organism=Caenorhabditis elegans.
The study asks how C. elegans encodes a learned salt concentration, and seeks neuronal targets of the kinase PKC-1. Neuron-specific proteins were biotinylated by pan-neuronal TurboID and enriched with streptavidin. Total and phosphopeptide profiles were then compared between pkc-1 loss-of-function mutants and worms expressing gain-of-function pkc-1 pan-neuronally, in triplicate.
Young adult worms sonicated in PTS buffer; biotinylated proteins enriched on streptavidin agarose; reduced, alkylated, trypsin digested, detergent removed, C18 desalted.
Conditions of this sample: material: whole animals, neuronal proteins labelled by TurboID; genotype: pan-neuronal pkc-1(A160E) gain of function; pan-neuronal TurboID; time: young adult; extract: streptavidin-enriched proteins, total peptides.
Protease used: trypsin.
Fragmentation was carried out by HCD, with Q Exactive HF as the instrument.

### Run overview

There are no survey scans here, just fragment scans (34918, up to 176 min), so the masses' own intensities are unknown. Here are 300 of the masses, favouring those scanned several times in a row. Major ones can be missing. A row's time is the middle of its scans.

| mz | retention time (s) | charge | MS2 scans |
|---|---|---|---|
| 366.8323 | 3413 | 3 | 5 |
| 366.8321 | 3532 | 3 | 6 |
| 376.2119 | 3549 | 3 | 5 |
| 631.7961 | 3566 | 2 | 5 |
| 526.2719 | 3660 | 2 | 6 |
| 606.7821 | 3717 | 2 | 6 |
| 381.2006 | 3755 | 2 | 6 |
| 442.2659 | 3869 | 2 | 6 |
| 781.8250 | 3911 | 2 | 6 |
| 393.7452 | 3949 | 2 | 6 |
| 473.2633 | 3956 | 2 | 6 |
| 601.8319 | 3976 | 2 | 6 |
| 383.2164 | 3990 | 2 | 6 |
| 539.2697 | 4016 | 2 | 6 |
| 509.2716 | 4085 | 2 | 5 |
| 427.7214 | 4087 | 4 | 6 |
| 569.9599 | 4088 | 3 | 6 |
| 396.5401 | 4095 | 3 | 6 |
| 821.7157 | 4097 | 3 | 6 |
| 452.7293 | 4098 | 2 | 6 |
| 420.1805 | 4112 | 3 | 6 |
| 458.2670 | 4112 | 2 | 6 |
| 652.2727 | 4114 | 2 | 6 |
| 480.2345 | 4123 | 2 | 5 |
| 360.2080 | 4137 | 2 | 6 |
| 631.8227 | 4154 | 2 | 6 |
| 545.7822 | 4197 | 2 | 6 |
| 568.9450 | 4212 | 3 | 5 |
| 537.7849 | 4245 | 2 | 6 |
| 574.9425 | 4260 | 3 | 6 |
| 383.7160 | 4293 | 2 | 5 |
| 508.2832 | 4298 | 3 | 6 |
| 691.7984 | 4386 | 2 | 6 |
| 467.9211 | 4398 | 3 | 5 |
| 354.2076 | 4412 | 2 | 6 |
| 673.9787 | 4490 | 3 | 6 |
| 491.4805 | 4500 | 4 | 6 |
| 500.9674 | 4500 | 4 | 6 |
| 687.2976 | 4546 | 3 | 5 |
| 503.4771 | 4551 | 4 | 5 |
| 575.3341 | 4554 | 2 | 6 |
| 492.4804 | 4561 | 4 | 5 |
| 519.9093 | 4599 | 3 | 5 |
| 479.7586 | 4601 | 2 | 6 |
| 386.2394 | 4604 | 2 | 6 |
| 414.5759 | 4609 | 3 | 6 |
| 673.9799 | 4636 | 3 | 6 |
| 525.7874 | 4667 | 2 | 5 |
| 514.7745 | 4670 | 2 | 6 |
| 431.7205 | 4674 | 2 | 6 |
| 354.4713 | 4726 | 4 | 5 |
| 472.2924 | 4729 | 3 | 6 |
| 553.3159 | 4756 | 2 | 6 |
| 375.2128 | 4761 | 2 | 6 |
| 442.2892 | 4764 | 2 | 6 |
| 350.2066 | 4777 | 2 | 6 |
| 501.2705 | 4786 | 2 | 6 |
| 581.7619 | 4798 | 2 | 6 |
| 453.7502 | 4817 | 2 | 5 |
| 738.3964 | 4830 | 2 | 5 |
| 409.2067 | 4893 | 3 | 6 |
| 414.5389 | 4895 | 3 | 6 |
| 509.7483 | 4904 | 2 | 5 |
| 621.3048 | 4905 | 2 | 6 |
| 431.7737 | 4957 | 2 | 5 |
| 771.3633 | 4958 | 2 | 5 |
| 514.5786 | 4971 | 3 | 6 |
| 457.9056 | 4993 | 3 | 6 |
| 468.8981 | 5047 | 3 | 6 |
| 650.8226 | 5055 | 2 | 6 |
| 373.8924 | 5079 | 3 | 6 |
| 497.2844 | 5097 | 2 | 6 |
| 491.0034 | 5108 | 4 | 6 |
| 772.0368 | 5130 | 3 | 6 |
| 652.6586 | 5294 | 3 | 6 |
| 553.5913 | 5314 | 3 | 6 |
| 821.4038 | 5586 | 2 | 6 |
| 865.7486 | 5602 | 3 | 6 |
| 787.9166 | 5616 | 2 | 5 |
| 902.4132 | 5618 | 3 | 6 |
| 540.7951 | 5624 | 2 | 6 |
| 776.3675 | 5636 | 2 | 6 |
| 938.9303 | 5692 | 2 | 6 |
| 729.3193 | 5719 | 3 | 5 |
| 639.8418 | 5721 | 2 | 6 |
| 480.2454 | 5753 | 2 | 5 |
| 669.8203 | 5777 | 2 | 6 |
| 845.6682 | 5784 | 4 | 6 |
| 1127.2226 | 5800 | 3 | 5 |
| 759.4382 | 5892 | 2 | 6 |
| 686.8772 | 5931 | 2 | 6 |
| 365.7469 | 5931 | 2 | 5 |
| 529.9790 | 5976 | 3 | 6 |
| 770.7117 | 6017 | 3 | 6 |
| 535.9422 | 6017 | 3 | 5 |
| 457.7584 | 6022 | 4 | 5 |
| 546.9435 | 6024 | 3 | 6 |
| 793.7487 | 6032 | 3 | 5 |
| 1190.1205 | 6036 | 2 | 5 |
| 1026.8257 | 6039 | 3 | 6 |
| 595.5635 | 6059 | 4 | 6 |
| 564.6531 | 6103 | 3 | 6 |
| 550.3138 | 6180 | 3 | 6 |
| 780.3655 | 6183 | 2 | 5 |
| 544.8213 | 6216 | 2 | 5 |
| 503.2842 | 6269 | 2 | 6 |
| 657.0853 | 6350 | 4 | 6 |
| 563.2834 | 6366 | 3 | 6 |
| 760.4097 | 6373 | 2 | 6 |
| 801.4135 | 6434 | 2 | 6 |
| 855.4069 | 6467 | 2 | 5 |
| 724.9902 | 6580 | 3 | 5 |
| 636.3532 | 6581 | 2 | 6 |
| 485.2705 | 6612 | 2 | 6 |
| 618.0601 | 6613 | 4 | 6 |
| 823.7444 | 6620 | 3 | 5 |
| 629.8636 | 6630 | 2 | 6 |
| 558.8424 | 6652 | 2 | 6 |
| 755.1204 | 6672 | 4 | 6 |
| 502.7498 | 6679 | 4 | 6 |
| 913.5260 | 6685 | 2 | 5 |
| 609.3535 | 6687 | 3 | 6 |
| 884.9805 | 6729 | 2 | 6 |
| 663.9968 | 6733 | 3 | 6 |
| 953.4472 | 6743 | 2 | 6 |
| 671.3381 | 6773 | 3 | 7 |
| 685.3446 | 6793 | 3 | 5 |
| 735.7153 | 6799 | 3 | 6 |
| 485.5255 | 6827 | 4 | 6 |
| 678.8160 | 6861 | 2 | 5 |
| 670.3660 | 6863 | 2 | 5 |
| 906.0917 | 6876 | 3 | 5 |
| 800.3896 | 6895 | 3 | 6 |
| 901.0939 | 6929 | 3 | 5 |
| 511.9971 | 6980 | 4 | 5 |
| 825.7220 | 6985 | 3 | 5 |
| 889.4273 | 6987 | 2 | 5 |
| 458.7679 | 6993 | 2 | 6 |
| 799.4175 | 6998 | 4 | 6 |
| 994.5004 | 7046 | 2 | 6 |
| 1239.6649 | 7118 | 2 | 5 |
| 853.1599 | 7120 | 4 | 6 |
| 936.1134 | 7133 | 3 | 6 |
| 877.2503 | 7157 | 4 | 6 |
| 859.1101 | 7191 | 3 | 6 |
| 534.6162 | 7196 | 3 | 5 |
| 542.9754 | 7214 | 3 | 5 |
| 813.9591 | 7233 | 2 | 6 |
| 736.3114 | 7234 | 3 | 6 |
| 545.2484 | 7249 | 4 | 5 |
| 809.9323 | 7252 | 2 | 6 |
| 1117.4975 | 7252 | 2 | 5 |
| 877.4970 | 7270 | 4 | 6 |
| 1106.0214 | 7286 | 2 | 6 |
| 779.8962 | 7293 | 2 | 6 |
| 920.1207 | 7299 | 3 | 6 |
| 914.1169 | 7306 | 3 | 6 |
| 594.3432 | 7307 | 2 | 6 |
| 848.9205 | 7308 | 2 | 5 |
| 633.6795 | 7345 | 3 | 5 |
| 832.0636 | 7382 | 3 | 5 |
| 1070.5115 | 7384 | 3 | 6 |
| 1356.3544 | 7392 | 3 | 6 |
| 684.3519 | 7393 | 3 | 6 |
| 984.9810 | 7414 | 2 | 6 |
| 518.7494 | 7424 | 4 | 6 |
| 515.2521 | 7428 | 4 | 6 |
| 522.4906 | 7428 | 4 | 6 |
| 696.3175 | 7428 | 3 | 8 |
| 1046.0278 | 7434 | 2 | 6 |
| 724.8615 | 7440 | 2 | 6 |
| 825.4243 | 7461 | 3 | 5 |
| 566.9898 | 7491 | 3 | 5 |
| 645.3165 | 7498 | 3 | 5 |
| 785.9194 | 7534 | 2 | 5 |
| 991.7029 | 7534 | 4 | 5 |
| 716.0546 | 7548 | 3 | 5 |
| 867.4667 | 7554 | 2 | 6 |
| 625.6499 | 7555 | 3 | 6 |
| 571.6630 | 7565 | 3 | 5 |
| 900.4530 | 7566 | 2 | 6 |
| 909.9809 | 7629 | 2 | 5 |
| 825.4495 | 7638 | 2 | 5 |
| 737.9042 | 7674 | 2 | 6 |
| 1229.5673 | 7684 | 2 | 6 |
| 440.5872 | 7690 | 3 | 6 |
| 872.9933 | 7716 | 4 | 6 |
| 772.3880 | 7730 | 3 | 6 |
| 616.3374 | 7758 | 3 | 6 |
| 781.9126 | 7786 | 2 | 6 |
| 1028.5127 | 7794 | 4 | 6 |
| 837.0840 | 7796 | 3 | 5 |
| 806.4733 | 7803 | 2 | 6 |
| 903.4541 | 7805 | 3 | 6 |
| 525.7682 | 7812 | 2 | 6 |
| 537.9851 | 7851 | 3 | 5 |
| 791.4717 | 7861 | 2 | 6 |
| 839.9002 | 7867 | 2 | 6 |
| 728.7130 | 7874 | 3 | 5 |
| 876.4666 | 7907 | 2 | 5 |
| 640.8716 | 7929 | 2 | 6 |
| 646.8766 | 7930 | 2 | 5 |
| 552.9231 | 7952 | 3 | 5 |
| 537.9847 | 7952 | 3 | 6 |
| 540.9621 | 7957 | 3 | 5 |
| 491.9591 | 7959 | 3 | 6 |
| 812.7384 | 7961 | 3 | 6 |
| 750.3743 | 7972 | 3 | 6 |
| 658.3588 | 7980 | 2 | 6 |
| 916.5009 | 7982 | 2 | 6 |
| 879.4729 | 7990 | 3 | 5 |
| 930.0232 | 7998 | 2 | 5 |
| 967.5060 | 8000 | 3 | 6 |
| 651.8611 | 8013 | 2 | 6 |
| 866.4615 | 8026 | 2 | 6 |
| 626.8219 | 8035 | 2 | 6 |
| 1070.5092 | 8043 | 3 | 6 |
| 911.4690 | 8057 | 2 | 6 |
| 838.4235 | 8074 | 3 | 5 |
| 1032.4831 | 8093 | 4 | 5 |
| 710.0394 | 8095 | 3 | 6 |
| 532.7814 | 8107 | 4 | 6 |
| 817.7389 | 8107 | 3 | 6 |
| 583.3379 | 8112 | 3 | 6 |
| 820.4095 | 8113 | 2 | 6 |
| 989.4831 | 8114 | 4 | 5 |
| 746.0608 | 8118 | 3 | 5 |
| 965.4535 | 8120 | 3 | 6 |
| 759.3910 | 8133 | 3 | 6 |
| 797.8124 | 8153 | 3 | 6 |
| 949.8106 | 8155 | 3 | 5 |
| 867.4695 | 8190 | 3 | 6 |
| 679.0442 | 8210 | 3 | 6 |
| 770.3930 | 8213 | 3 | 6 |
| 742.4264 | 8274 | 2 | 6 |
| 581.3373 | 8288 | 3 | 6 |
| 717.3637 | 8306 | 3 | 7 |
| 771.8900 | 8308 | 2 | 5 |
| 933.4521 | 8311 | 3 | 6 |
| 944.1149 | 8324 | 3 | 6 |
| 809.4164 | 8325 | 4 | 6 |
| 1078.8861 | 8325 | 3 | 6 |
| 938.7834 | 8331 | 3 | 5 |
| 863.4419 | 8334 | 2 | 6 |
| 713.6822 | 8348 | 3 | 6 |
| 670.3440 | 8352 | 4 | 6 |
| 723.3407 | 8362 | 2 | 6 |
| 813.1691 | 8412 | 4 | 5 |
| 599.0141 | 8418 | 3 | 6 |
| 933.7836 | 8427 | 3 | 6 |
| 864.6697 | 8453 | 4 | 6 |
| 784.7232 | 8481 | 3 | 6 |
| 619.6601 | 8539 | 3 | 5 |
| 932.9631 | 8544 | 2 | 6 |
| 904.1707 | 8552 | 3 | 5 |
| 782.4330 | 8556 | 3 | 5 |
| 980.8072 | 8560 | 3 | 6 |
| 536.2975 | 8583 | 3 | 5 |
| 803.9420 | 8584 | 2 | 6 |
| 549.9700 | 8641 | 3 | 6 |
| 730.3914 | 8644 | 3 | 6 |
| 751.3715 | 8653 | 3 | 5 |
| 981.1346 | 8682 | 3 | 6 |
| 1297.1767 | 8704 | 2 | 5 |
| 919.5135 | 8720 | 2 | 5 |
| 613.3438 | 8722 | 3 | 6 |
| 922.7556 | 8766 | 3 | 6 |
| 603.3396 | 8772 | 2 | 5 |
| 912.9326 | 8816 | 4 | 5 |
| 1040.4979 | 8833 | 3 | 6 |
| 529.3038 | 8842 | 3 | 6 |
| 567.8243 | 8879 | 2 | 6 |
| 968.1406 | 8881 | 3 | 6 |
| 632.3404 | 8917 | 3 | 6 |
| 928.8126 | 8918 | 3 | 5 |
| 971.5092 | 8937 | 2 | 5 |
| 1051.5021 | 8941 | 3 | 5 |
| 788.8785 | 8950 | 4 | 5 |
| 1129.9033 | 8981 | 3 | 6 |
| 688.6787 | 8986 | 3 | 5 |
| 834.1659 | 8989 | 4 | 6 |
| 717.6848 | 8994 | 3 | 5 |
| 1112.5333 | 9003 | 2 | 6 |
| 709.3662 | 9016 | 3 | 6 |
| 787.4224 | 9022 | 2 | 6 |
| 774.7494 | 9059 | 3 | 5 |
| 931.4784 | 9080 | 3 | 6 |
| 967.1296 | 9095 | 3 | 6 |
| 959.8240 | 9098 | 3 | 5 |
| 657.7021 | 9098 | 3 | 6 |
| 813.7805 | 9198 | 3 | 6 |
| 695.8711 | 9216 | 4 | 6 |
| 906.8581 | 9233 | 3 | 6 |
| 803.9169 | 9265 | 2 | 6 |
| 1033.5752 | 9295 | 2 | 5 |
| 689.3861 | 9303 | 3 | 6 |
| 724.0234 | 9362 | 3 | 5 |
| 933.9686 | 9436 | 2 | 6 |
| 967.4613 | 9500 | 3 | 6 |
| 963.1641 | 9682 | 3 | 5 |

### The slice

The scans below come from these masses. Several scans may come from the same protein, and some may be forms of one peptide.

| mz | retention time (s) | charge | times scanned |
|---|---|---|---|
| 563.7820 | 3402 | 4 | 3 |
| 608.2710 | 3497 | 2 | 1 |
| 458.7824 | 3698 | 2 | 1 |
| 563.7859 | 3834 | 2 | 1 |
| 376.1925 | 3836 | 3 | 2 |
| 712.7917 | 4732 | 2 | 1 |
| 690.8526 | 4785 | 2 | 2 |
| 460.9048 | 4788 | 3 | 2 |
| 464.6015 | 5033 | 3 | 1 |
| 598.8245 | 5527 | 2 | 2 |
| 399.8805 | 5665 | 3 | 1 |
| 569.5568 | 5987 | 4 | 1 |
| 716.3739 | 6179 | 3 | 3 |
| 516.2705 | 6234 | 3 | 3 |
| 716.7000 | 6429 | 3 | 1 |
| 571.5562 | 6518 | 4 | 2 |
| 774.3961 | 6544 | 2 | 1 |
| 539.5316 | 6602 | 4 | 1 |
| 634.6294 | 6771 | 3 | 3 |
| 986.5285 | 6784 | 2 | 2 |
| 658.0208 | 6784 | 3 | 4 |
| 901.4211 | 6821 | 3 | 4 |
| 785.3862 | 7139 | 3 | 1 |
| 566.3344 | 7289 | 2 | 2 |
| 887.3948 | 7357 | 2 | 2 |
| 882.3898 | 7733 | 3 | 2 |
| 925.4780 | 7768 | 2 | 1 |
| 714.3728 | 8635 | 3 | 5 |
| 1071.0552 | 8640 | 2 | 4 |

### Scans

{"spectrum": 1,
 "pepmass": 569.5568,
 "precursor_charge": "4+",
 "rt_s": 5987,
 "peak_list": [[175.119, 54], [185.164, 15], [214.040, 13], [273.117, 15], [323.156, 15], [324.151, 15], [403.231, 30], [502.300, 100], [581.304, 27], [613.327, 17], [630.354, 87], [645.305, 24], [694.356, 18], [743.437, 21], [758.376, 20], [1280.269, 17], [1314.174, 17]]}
Identified fragments:
502.30	y4
630.35	y5
175.12	y1
403.23	y3
743.44	y6
758.38	b13-NH3++
694.36	b12-NH3++
613.33	y5-NH3
273.12	y2-NH3
Call: KTVEQYKNELNGQLQVLDR
Match probability: 0.90
Could also be: none in contention

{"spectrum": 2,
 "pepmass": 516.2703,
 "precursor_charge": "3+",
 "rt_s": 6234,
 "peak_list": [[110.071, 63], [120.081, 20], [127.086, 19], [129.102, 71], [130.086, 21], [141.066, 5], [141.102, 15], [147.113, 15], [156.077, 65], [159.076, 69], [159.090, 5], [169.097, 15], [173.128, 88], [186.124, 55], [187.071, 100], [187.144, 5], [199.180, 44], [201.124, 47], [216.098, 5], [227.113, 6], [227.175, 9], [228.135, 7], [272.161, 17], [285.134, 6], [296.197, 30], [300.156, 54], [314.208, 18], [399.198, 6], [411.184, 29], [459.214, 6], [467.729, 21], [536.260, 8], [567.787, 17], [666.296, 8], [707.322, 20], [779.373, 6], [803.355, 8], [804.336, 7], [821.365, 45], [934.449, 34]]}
Identified fragments:
187.07	b2
173.13	internal-LS-CO
159.08	a2
156.08	y1
110.07	imm. H
300.16	b3
201.12	internal-LS
821.37	y8
199.18	internal-LL-CO
934.45	y9
296.20	internal-LLS-H2O
411.18	y8++
467.73	y9++
707.32	y7
314.21	internal-LLS
567.79	y11++
272.16	a3
227.18	internal-LL
803.36	y8-H2O
536.26	y5
804.34	y8-NH3
228.14	internal-IN
227.11	y2
399.20	y4
459.21	y9-NH3++
Call: DALLSIINGNHATAH
Match probability: 0.99
Could also be: none in contention

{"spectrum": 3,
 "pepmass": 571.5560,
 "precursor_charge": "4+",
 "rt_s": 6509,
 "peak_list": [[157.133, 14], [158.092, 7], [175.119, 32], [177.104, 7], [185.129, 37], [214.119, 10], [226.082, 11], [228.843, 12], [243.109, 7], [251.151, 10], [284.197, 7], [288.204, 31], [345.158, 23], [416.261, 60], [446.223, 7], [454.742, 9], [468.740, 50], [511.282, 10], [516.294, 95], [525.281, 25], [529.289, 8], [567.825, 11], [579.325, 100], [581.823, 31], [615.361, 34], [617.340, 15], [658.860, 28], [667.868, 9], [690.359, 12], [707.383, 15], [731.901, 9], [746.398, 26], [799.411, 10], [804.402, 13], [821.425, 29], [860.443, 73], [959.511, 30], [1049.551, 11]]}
Identified fragments:
579.33	y4
416.26	y3
468.74	b8++
185.13	internal-LA
175.12	y1
288.20	y2
581.82	b10++
821.43	y6
658.86	b12-H2O++
525.28	b9++
707.38	y5
617.34	b11++
157.13	internal-LA-CO
804.40	y6-NH3
690.36	y5-NH3
1049.55	b9
251.15	internal-LH
799.41	b7
667.87	b12++
731.90	b13++
243.11	internal-QN
158.09	y1-NH3
Call: KDGTHFLHILATQNQYQLR
Match probability: 0.99
Could also be: none in contention

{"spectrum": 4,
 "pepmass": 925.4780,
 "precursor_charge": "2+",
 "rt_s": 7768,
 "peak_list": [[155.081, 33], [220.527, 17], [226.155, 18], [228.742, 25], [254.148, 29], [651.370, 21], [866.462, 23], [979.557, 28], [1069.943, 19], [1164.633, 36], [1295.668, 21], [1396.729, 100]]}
Identified fragments:
1396.73	y12
1164.63	y10
155.08	internal-PG
254.15	internal-PGV
979.56	y8
866.46	y7
1295.67	y11
651.37	y5
Call: AEPGVTMGQLSQYLISR
Match probability: 0.90
Could also be: none in contention

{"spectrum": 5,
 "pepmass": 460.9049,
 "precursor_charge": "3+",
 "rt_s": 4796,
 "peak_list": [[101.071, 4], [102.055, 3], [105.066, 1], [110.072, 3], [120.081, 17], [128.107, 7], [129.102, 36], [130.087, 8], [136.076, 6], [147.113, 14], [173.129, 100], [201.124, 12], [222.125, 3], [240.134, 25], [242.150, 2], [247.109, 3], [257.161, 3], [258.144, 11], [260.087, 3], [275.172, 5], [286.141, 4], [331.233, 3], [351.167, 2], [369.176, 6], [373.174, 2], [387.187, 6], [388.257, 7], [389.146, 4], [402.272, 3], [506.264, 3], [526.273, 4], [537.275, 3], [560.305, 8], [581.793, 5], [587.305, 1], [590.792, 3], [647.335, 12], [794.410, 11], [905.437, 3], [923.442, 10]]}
Identified fragments:
173.13	a2
129.10	y1-H2O
120.08	imm. F
147.11	y1
647.34	y6
201.12	b2
794.41	y7
258.14	y2-NH3
923.44	y8
130.09	y1-NH3
560.31	y5
388.26	y3
369.18	internal-EKE-H2O
387.19	internal-EKE
581.79	y10-H2O++
275.17	y2
526.27	y9++
286.14	internal-GDL
101.07	imm. Q
905.44	y8-H2O
257.16	y2-H2O
102.06	imm. E
590.79	y10++
260.09	internal-SGD
242.15	internal-LQ
373.17	internal-SGDL
587.31	b5
Call: SIEKEFSGDLQK
Match probability: 0.99
Could also be: none in contention

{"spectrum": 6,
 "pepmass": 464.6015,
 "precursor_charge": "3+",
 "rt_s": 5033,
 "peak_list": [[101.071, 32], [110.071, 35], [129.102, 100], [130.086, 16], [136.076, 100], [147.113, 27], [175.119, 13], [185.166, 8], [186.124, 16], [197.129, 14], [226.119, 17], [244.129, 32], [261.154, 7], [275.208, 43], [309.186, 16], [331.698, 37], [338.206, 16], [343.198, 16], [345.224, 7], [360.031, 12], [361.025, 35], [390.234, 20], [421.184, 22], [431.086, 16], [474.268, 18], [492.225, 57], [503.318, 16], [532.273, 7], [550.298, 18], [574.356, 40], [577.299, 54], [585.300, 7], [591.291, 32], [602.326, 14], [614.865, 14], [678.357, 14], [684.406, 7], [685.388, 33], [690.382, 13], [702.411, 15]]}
Identified fragments:
129.10	y1-H2O
136.08	imm. Y
577.30	b5
275.21	y2
574.36	y5
685.39	y6-NH3
244.13	internal-KD
101.07	imm. Q
147.11	y1
390.23	y3
550.30	b10-H2O++
186.12	internal-GK
130.09	y1-NH3
343.20	y6-NH3++
503.32	y4
702.41	y6
614.87	y11++
690.38	b6
684.41	y6-H2O
Call: YGKDIIQALDKK
Match probability: 0.99
Could also be: none in contention
Likely co-fragmented peptide: VHELAQIQEGLR/3 at m/z 464.92, with y1 175.12, y3 345.22, y4 474.27, y5 602.33, b6 678.36

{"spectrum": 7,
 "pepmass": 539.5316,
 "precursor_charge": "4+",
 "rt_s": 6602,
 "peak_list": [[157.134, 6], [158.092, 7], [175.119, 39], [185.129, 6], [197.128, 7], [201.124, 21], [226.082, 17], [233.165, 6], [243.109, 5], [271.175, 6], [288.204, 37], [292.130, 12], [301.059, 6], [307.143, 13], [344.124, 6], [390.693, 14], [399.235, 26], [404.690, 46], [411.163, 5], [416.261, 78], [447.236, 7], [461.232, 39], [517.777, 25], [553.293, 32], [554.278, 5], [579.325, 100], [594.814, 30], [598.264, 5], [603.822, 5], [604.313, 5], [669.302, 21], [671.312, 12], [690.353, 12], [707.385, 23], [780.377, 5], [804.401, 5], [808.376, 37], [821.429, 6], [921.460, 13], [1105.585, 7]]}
Against scan 3, the neutral mass is about 128.10 Da lighter. The peaks in common include scan 3's y1, y2, y3, y4, y5 and y6. Shifted by that mass, divided by the ion's charge: that scan's b7 to 671.31 (b6 here), b8++ to 404.69 (b7++ here), b9 to 921.46 (b8 here), b9++ to 461.23 (b8++ here), b10++ to 517.78 (b9++ here).
Identified fragments:
579.33	y4
416.26	y3
404.69	b7++
175.12	y1
461.23	b8++
288.20	y2
808.38	b7
553.29	b10++
594.81	b11-H2O++
399.24	y3-NH3
517.78	b9++
707.39	y5
921.46	b8
292.13	internal-QY
690.35	y5-NH3
671.31	b6
1105.59	b10
158.09	y1-NH3
271.18	y2-NH3
185.13	internal-LA
821.43	y6
157.13	internal-LA-CO
243.11	internal-QN
603.82	b11++
411.16	b4
780.38	b14-NH3++
804.40	y6-NH3
Call: DGTHFLHILATQNQYQLR
Match probability: 0.99
Could also be: none in contention

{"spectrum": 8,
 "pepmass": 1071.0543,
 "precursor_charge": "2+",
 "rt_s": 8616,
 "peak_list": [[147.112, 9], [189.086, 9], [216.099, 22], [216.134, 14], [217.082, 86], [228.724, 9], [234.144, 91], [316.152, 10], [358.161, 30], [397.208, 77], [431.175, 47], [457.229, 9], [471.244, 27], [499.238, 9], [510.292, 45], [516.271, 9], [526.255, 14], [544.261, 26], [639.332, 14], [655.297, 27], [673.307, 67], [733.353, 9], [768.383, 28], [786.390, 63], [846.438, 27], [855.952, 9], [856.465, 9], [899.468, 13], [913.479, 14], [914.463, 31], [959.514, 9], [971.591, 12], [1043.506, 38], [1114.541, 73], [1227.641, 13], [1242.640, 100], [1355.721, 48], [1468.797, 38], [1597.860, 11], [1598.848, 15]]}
Identified fragments:
1242.64	y10
234.14	y2
217.08	b2
397.21	y3
1114.54	y9
673.31	b6
786.39	b7
1355.72	y11
431.18	b4
510.29	y4
1468.80	y12
1043.51	y8
914.46	y7
358.16	internal-DLE
768.38	b7-H2O
471.24	internal-DLEL
655.30	b6-H2O
544.26	b5
639.33	y5
526.26	b5-H2O
913.48	y15++
216.13	y2-H2O
1227.64	b11
899.47	b8
1597.86	y13
316.15	b3
457.23	internal-EVDL
189.09	a2
147.11	y1
Call: SEVDLELIKAEFQELYSK
Match probability: 0.99
Could also be: none in contention

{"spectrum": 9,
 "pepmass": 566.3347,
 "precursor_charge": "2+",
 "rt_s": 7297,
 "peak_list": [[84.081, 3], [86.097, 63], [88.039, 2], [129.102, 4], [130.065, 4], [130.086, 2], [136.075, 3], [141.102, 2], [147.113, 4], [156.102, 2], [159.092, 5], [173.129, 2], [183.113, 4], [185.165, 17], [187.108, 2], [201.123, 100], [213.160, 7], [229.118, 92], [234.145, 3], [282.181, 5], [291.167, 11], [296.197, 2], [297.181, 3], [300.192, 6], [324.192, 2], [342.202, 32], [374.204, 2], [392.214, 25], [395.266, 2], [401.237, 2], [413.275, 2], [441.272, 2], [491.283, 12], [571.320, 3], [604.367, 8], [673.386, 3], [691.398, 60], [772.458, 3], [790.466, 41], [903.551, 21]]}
Identified fragments:
201.12	a2
229.12	b2
86.10	imm. L/I
691.40	y7
790.47	y8
342.20	b3
392.21	y4
903.55	y9
185.17	internal-LV-CO
491.28	y5
291.17	y3
604.37	y6
213.16	internal-LV
300.19	internal-LVS
282.18	internal-LVS-H2O
147.11	y1
129.10	y1-H2O
234.15	y2
772.46	y8-H2O
84.08	imm. K-NH3
673.39	y7-H2O
88.04	a1
441.27	b4
413.28	a4
187.11	internal-VS
324.19	b3-H2O
130.09	y1-NH3
401.24	internal-SLVT
374.20	y4-H2O
Call: DLLVSLVTGSK
Match probability: 0.99
Could also be: none in contention

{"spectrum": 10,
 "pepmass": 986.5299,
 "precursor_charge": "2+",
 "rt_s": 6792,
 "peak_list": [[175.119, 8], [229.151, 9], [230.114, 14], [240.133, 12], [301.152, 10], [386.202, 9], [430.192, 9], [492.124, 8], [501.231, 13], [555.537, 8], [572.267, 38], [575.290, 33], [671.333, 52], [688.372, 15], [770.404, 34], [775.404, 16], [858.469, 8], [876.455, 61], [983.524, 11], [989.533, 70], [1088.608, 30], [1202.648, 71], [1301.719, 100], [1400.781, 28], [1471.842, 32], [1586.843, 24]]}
Identified fragments:
1301.72	y12
1202.65	y11
989.53	y9
876.46	y8
671.33	b7
572.27	b6
770.40	b8
575.29	y5
1471.84	y14
1088.61	y10
1400.78	y13
1586.84	y15
775.40	y7
688.37	y6
230.11	a3
501.23	b5
983.52	b10
386.20	b4
430.19	internal-GEKD
175.12	y1
Call: AGEKDAVVNVITSISNAQR
Match probability: 0.99
Could also be: none in contention

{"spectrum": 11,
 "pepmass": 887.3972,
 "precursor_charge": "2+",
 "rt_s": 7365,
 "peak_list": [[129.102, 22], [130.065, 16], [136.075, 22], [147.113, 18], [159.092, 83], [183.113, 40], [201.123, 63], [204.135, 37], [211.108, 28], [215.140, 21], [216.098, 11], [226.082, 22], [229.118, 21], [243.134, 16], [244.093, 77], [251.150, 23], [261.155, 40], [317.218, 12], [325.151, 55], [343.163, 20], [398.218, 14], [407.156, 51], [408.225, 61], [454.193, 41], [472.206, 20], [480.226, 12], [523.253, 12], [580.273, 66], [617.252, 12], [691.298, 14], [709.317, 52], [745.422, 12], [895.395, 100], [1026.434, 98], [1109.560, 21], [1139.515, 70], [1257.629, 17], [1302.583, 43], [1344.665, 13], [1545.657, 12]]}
Identified fragments:
895.40	y8
1026.43	y9
159.09	imm. W
244.09	internal-NE
1139.52	y10
580.27	y6
201.12	a2
408.23	y4
325.15	b3-H2O
709.32	y7
407.16	internal-NEY
1302.58	y11
454.19	b4-H2O
261.16	y3
204.14	y2
211.11	b2-H2O
226.08	internal-NE-H2O
129.10	y1-H2O
136.08	imm. Y
229.12	b2
343.16	b3
472.21	b4
147.11	y1
691.30	y7-H2O
523.25	y5
1545.66	y13
617.25	b5-H2O
216.10	internal-NE-CO
Call: EVNEYLMWEGDFGGK
Match probability: 0.99
Could also be: none in contention

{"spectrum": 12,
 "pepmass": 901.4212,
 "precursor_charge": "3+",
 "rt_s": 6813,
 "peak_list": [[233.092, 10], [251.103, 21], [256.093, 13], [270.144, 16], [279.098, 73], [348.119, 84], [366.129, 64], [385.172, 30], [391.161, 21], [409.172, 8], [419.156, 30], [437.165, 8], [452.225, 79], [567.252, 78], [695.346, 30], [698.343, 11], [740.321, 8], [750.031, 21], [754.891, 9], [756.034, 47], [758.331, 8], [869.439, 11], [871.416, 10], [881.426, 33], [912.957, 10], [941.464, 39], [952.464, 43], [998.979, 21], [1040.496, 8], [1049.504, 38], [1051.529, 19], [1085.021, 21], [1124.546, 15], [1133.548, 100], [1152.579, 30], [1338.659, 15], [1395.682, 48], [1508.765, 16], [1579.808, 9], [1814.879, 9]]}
Identified fragments: -
Call: none found

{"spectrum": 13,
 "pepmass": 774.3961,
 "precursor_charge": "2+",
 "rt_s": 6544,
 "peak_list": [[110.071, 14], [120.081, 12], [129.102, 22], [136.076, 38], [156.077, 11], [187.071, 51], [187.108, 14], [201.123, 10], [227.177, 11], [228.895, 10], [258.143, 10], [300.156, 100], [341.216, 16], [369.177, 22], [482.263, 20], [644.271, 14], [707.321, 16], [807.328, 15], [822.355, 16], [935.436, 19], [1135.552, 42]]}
Against scan 2, the neutral mass is about 0.99 Da heavier. Shared peaks include scan 2's b2, b3, y1 and y7. Moved by the same mass: that scan's y8 to 822.36, y9 to 935.44.
Identified fragments:
300.16	b3
187.07	b2
1135.55	y11
482.26	b5-H2O
935.44	y9
822.36	y8
707.32	y7
110.07	imm. H
227.18	internal-LL
156.08	y1
201.12	internal-LS
Call: DALLSIIN(deam)GNHATAH
Match probability: 0.98
Could also be: none in contention

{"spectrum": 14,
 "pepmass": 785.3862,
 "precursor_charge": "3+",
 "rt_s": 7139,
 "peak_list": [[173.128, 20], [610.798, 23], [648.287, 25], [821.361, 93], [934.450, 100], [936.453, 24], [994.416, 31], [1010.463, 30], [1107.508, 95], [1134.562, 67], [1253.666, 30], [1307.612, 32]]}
Against scan 2, this peptide measures about 807.35 Da heavier. Recurring here: that scan's y8 and y9. Moved by the same mass: scan 2's b2 to 994.42 (b10 here), b3 to 1107.51 (b11 here).
Identified fragments:
934.45	y9
1107.51	b11
821.36	y8
1134.56	y11
1307.61	b13
994.42	b10
610.80	b12++
Call: GDTSGAYRDALLSIINGNHATAH
Match probability: 0.90
Could also be: none in contention

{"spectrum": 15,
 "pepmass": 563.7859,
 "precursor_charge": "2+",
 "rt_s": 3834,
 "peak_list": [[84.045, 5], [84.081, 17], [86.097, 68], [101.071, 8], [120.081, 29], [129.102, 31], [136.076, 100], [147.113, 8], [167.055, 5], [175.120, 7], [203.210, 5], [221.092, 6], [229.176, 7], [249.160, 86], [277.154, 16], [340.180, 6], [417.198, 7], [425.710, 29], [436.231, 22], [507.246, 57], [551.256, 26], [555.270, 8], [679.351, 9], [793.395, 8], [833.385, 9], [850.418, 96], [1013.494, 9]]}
Identified fragments:
136.08	imm. Y
850.42	y7
249.16	a2
86.10	imm. L/I
507.25	y8++
425.71	y7++
120.08	imm. F
551.26	y4
436.23	y3
84.08	imm. K-NH3
277.15	b2
833.39	y7-NH3
679.35	y5
793.40	y6
555.27	prec-NH3++
175.12	y1
417.20	y7-NH3++
340.18	y5++
221.09	internal-YG
Call: LYGNKDNFR
Match probability: 0.99
Could also be: none in contention

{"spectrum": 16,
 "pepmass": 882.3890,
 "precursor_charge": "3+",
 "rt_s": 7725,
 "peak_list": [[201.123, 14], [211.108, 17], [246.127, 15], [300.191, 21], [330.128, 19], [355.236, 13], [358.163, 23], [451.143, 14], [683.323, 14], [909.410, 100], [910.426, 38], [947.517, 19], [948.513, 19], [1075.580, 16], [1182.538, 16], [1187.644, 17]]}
Identified fragments:
909.41	y7
330.13	b3
1182.54	y9
683.32	y5
Call: VDDLMSMQNANLMC(cam)LPENYQMK
Match probability: 0.60
Could also be: none in contention

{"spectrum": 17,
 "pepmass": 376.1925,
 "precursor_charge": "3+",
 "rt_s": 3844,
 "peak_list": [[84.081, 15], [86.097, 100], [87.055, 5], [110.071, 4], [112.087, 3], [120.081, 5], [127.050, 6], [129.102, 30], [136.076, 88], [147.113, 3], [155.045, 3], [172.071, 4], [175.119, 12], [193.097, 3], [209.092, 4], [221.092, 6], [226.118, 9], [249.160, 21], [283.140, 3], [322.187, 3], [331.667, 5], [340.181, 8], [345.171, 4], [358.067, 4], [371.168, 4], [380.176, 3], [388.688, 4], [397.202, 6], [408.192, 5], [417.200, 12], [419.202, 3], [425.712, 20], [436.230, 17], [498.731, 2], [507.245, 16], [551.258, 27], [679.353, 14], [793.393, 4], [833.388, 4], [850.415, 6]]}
The same neutral mass as scan 15, in a different charge state and at about the same time. Recurring here: that scan's y3, y4, y5, y5++, y6, y7, y7++ and y8++.
Identified fragments:
86.10	imm. L/I
136.08	imm. Y
551.26	y4
249.16	a2
425.71	y7++
436.23	y3
507.25	y8++
84.08	imm. K-NH3
679.35	y5
175.12	y1
417.20	y7-NH3++
340.18	y5++
850.42	y7
221.09	internal-YG
397.20	y6++
331.67	y5-NH3++
120.08	imm. F
87.06	imm. N
793.39	y6
172.07	internal-GN
833.39	y7-NH3
388.69	y6-NH3++
193.10	internal-YG-CO
322.19	y2
112.09	imm. R-NH3
419.20	y3-NH3
498.73	y8-NH3++
Call: LYGNKDNFR
Match probability: 0.99
Could also be: none in contention

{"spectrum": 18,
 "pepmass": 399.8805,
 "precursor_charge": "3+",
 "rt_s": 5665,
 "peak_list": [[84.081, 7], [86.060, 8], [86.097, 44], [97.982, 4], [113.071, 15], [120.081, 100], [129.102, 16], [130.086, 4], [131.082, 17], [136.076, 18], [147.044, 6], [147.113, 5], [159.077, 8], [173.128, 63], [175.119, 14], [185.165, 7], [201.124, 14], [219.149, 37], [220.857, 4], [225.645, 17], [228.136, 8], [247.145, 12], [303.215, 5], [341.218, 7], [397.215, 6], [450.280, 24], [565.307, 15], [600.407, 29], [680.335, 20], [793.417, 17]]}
Identified fragments:
120.08	imm. F
86.10	imm. L/I
219.15	internal-FV-CO
450.28	y3
680.34	y5
225.65	y3++
131.08	a2
793.42	y6
565.31	y4
175.12	y1
247.15	internal-FV
159.08	b2
84.08	imm. K-NH3
397.22	y6++
303.22	y2
Call: GTFVLDN(deam)FKR
Match probability: 0.99
Could also be: none in contention

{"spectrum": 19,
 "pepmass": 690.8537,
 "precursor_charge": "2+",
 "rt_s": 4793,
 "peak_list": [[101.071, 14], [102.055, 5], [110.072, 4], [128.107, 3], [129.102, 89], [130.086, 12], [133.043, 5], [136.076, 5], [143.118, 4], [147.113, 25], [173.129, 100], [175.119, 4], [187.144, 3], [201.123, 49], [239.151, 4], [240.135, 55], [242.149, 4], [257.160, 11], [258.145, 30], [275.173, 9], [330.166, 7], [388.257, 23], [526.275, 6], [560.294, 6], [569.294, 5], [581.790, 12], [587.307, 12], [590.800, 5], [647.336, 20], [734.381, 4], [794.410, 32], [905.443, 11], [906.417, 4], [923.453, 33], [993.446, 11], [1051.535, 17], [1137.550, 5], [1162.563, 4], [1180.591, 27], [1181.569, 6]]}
Same neutral mass as scan 5, at another charge and at about the same time. The peaks in common include that scan's y2, y3, y5, y6, y7, y8, y9++ and y10++.
Identified fragments:
173.13	a2
129.10	y1-H2O
201.12	b2
923.45	y8
794.41	y7
258.15	y2-NH3
1180.59	y10
147.11	y1
388.26	y3
647.34	y6
1051.54	y9
101.07	imm. Q
581.79	y10-H2O++
130.09	y1-NH3
587.31	b5
905.44	y8-H2O
993.45	b9
257.16	y2-H2O
275.17	y2
330.17	b3
526.28	y9++
560.29	y5
569.29	b5-H2O
590.80	y10++
102.06	imm. E
1162.56	y10-H2O
906.42	y8-NH3
734.38	b6
242.15	internal-LQ
Call: SIEKEFSGDLQK
Match probability: 0.99
Could also be: none in contention

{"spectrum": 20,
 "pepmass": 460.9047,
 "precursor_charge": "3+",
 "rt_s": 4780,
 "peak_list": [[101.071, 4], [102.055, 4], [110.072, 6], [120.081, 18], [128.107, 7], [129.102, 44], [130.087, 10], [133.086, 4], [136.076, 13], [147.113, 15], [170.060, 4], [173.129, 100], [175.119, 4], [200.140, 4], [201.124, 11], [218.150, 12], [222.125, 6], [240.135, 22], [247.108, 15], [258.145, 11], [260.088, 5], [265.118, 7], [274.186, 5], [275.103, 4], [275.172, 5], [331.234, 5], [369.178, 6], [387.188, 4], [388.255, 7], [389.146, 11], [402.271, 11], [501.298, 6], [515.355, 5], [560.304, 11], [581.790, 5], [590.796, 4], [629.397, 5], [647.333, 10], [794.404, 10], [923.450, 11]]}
The same neutral mass as scan 19, in a different charge state and at about the same time. Shared peaks include scan 19's y1, y2, y3, y5, y6, y7, y8 and y10++.
Identified fragments:
173.13	a2
129.10	y1-H2O
120.08	imm. F
147.11	y1
258.15	y2-NH3
923.45	y8
201.12	b2
560.30	y5
130.09	y1-NH3
794.40	y7
647.33	y6
388.26	y3
369.18	internal-EKE-H2O
260.09	internal-SGD
581.79	y10-H2O++
275.17	y2
102.06	imm. E
387.19	internal-EKE
590.80	y10++
101.07	imm. Q
Call: SIEKEFSGDLQK
Match probability: 0.99
Could also be: none in contention

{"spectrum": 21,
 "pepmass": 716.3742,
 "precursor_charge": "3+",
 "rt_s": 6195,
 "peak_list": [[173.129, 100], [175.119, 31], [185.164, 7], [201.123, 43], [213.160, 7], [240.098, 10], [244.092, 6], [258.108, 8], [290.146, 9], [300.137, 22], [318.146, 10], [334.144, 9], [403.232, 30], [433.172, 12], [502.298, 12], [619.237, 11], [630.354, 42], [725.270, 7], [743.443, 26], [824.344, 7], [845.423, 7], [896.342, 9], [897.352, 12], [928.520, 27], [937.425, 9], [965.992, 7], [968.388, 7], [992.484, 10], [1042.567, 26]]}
Compared with scan 1, the neutral mass is about 128.10 Da lighter. Recurring here: that scan's y1, y3, y4, y5 and y6.
Identified fragments:
173.13	a2
201.12	b2
630.35	y5
175.12	y1
403.23	y3
928.52	y8
743.44	y6
1042.57	y9
502.30	y4
240.10	internal-EQ-H2O
290.15	y2
258.11	internal-EQ
845.42	b7-H2O
213.16	internal-VL
185.16	internal-VL-CO
244.09	internal-NE
Call: TVEQYKNELNGQLQVLDR
Match probability: 0.99
Could also be: none in contention

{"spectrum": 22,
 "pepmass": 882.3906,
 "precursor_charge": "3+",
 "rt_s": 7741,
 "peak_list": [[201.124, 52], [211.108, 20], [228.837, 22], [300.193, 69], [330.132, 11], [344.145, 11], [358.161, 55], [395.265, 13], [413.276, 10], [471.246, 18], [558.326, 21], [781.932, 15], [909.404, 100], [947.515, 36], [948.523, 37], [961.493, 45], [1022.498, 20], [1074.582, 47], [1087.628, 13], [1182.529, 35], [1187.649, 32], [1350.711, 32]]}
Identified fragments:
909.40	y7
1182.53	y9
1022.50	y8
330.13	b3
344.15	internal-DDL
Call: VDDLMSMQNANLMC(cam)LPENYQMK
Match probability: 0.60
Could also be: none in contention
Likely co-fragmented peptide: SIVLYIITDGKNELGK/2 at m/z 882.00, with b2 201.12, b3 300.19, b4 413.28, y9 961.49, y10 1074.58

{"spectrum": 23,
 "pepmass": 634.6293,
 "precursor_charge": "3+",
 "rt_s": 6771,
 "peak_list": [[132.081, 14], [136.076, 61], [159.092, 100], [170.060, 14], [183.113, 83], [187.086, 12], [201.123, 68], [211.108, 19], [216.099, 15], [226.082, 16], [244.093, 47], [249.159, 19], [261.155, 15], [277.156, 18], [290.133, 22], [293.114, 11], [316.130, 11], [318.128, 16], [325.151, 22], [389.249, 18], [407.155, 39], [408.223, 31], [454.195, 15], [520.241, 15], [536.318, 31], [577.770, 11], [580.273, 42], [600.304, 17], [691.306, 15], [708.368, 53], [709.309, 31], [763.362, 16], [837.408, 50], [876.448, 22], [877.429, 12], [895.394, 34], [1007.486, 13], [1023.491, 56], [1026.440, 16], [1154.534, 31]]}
Relative to scan 11, this peptide measures about 128.09 Da heavier. Shared peaks include scan 11's y3, y4, y6, y7, y8 and y9. Shifted by that mass: scan 11's b4 to 600.30 (b5 here).
Identified fragments:
159.09	imm. W
136.08	imm. Y
580.27	y6
407.16	internal-NEY
895.39	y8
709.31	y7
408.22	y4
876.45	b7
600.30	b5
1026.44	y9
763.36	b6
261.16	y3
520.24	internal-NEYL
691.31	y7-H2O
1007.49	b8
Call: KEVNEYLMWEGDFGGK
Match probability: 0.75
Could also be: EVNEYLMWEGDFGGKK (0.15)
The fragments do not clearly separate these candidates.

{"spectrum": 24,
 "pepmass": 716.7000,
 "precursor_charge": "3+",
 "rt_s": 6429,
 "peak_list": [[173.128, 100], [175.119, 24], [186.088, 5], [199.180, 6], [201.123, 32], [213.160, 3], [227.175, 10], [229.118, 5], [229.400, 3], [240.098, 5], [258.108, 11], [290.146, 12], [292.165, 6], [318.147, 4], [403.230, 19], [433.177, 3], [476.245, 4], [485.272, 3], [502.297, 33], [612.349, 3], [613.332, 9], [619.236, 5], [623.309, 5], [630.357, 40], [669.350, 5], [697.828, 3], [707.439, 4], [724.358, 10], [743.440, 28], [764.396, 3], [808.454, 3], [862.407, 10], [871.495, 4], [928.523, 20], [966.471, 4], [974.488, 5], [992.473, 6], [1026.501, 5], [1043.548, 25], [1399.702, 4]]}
Compared with scan 21, the neutral mass is about 0.98 Da heavier. Recurring here: that scan's b2, y1, y2, y3, y4, y5, y6 and y8. Moved by the same mass: that scan's y9 to 1043.55.
Identified fragments:
173.13	a2
630.36	y5
502.30	y4
201.12	b2
743.44	y6
1043.55	y9
175.12	y1
928.52	y8
403.23	y3
290.15	y2
258.11	internal-EQ
613.33	y5-NH3
992.47	b8
292.17	internal-YK
974.49	y16++
229.12	internal-VE
186.09	internal-GQ
240.10	internal-EQ-H2O
1399.70	y12
871.50	y7
485.27	y4-NH3
612.35	y5-H2O
213.16	internal-VL
Call: TVEQYKNELN(deam)GQLQVLDR
Match probability: 0.99
Could also be: none in contention

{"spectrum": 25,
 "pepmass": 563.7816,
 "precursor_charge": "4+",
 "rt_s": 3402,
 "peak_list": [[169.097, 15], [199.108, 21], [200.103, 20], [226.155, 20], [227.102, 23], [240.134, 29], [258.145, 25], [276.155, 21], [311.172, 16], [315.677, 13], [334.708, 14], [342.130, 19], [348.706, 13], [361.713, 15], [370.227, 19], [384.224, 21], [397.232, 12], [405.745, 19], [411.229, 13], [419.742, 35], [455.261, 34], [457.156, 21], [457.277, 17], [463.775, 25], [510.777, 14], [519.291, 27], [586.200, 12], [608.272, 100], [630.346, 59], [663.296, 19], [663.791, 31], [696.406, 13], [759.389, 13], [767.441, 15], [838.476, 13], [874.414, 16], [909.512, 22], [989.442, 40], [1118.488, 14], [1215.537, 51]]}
Identified fragments:
608.27	y10++
630.35	y5
1215.54	y10
989.44	y8
419.74	b9++
455.26	b10++
663.79	y11-NH3++
240.13	b2-H2O
519.29	b11++
258.15	b2
227.10	internal-PE
909.51	b10
199.11	internal-PE-CO
384.22	b8++
457.16	internal-PEDD
276.16	y2
226.16	internal-KP
200.10	internal-AQ
663.30	y11-H2O++
342.13	internal-PED
457.28	b4
311.17	b3-H2O
874.41	y7
169.10	internal-PA
767.44	b8
1118.49	y9
510.78	b11-NH3++
696.41	b7
759.39	y6
348.71	b7++
838.48	b9
411.23	b9-NH3++
315.68	y5++
586.20	internal-PEDDE
Call: KEAKPAAAAAQPEDDEPKEEK
Match probability: 0.99
Could also be: none in contention

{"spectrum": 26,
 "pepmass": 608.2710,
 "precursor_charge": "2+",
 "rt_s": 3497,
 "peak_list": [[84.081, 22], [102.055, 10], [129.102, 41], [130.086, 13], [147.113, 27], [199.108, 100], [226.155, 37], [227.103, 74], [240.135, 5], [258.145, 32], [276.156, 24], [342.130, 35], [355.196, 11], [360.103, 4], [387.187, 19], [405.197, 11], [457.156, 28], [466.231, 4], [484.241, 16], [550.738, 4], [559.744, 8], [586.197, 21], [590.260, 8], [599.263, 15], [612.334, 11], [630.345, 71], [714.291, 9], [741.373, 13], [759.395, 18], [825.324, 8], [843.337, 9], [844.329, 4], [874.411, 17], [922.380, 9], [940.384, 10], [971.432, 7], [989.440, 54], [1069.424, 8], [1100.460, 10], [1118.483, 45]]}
Relative to scan 25, this peptide measures about 1036.57 Da lighter. The peaks in common include that scan's y2, y5, y6, y7, y8 and y9.
Identified fragments:
199.11	a2
227.10	b2
630.35	y5
989.44	y8
1118.48	y9
129.10	y1-H2O
226.16	internal-PK
342.13	b3
258.15	y2-H2O
457.16	b4
147.11	y1
276.16	y2
84.08	imm. K-NH3
586.20	b5
387.19	y3-H2O
759.40	y6
874.41	y7
484.24	internal-EPKE
599.26	prec-H2O++
130.09	y1-NH3
741.37	y6-H2O
355.20	internal-EPK
405.20	y3
612.33	y5-H2O
102.06	imm. E
1100.46	y9-H2O
940.38	b8
922.38	b8-H2O
1069.42	b9
559.74	y9++
971.43	y8-H2O
360.10	internal-EDD
550.74	y9-H2O++
Call: PEDDEPKEEK
Match probability: 0.99
Could also be: none in contention

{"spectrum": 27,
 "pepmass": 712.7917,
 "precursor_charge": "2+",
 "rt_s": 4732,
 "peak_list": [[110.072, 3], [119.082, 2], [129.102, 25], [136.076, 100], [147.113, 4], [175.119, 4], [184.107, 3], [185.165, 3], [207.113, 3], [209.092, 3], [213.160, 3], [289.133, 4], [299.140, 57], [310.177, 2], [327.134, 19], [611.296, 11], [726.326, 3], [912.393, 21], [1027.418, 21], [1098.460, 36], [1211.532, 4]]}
Identified fragments:
136.08	imm. Y
299.14	a2
1098.46	y10
912.39	y8
1027.42	y9
327.13	b2
611.30	y5
175.12	y1
289.13	y2-NH3
726.33	y6
Call: YYADGEDAYAMR
Match probability: 0.99
Could also be: none in contention

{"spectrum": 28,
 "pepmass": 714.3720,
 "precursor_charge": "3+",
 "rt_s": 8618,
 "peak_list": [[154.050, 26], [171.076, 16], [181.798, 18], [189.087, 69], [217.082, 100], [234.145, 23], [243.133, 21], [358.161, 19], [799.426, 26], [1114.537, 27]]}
Same neutral mass as scan 8, in a different charge state and at about the same time. The peaks in common include scan 8's b2, y2 and y9.
Identified fragments:
217.08	b2
189.09	a2
1114.54	y9
799.43	y13++
234.15	y2
243.13	internal-LE
358.16	internal-DLE
Call: SEVDLELIKAEFQELYSK
Match probability: 0.60
Could also be: none in contention

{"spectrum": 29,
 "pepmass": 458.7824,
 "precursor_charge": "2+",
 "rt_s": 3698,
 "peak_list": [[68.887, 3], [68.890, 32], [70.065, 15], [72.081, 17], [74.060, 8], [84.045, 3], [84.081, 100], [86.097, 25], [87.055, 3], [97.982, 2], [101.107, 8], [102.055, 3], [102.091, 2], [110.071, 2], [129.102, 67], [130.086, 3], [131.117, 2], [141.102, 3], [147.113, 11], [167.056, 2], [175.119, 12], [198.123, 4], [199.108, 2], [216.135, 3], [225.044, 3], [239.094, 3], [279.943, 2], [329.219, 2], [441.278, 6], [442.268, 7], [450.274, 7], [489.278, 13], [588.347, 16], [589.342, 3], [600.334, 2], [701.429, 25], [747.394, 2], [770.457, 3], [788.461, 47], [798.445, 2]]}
Identified fragments:
84.08	imm. K-NH3
788.46	y7
701.43	y6
86.10	imm. L/I
72.08	imm. V
588.35	y5
489.28	y4
175.12	y1
101.11	a1
74.06	imm. T
450.27	prec-NH3++
198.12	b2-H2O
770.46	y7-H2O
216.14	b2
87.06	imm. N
329.22	b3
199.11	b2-NH3
Call: KSIVNVTR
Match probability: 0.99
Could also be: none in contention

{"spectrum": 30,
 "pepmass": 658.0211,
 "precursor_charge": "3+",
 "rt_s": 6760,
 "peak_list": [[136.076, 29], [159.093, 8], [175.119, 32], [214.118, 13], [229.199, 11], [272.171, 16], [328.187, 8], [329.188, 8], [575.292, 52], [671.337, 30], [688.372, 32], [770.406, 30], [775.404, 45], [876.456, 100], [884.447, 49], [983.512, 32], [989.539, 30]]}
Same neutral mass as scan 10, in a different charge state. The peaks in common include scan 10's b8, b10, y1, y5, y6, y7, y8 and y9.
Identified fragments:
876.46	y8
575.29	y5
884.45	b9
775.40	y7
983.51	b10
175.12	y1
688.37	y6
770.41	b8
989.54	y9
671.34	b7
214.12	internal-VN
Call: AGEKDAVVNVITSISNAQR
Match probability: 0.99
Could also be: none in contention

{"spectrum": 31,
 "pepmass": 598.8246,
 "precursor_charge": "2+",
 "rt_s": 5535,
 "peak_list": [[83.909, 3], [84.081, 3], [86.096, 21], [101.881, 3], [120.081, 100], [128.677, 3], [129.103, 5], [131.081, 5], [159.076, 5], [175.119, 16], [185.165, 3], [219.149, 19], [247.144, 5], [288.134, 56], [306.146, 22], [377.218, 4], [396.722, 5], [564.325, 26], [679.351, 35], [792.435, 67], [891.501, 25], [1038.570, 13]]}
Compared with scan 18, this peptide measures about 0.99 Da lighter. The peaks in common include that scan's b2 and y1. Moved by the same mass, divided by the ion's charge: that scan's y4 to 564.33, y5 to 679.35, y6 to 792.44, y6++ to 396.72.
Identified fragments:
120.08	imm. F
792.44	y6
288.13	b3-H2O
679.35	y5
564.33	y4
891.50	y7
306.15	b3
86.10	imm. L/I
219.15	internal-FV-CO
175.12	y1
1038.57	y8
247.14	internal-FV
159.08	b2
131.08	a2
396.72	y6++
84.08	imm. K-NH3
Call: GTFVLDNFKR
Match probability: 0.99
Could also be: none in contention

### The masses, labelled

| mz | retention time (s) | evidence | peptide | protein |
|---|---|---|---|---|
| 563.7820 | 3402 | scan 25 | KEAKPAAAAAQPEDDEPKEEK | eef-1G |
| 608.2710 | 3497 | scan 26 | PEDDEPKEEK | eef-1G |
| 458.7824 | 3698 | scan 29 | KSIVNVTR | eef-1G |
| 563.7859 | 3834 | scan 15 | LYGNKDNFR | eef-1G |
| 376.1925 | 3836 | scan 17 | LYGNKDNFR | eef-1G |
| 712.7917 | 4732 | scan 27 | YYADGEDAYAMR | daf-31 |
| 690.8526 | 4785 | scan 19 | SIEKEFSGDLQK | nex-1 |
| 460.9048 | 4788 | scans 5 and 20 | SIEKEFSGDLQK | nex-1 |
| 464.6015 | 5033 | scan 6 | YGKDIIQALDKK | nex-1 |
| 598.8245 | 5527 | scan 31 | GTFVLDNFKR | eef-1G |
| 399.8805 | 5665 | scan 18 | GTFVLDN(deam)FKR | eef-1G |
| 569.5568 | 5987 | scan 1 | KTVEQYKNELNGQLQVLDR | eef-1G |
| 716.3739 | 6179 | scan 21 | TVEQYKNELNGQLQVLDR | eef-1G |
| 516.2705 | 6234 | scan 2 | DALLSIINGNHATAH | nex-1 |
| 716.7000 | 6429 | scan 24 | TVEQYKNELN(deam)GQLQVLDR | eef-1G |
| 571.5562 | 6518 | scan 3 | KDGTHFLHILATQNQYQLR | nex-1 |
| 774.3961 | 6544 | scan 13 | DALLSIIN(deam)GNHATAH | nex-1 |
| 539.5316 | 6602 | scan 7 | DGTHFLHILATQNQYQLR | nex-1 |
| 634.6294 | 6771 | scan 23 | KEVNEYLMWEGDFGGK (uncertain) | eef-1G, if the peptide is right |
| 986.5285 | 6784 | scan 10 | AGEKDAVVNVITSISNAQR | nex-1 |
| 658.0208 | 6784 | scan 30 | AGEKDAVVNVITSISNAQR | nex-1 |
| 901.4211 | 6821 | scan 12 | no label | - |
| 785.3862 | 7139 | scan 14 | GDTSGAYRDALLSIINGNHATAH | nex-1 |
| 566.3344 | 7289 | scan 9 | DLLVSLVTGSK | nex-1 |
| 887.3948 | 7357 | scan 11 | EVNEYLMWEGDFGGK | eef-1G |
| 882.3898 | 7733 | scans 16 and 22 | VDDLMSMQNANLMC(cam)LPENYQMK (uncertain) | daf-31, if the peptide is right |
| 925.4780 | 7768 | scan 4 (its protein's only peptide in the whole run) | AEPGVTMGQLSQYLISR | dhcr-24 (rests on one peptide) |
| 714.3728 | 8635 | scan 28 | SEVDLELIKAEFQELYSK (uncertain) | nex-1, if the peptide is right |
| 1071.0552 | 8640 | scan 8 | SEVDLELIKAEFQELYSK | nex-1 |

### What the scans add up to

- Scans 1, 11, 15, 17, 18, 21, 24, 25, 26, 29 and 31: 8 peptides of Probable elongation factor 1-gamma (eef-1G, P54412). These scans cover residues 5-13, 104-122, 160-167, 218-238, 249-258 and 375-389 of its 398 residues. Scan 23 may belong here too.
- Scans 2, 3, 5, 6, 7, 8, 9, 10, 13, 14, 19, 20 and 30: 9 peptides of Annexin (nex-1, G5EEA8). These scans cover residues 29-47, 58-69, 148-158, 187-205, 222-233, 275-292 and 300-322 of its 322 residues. Scan 28 may belong here too.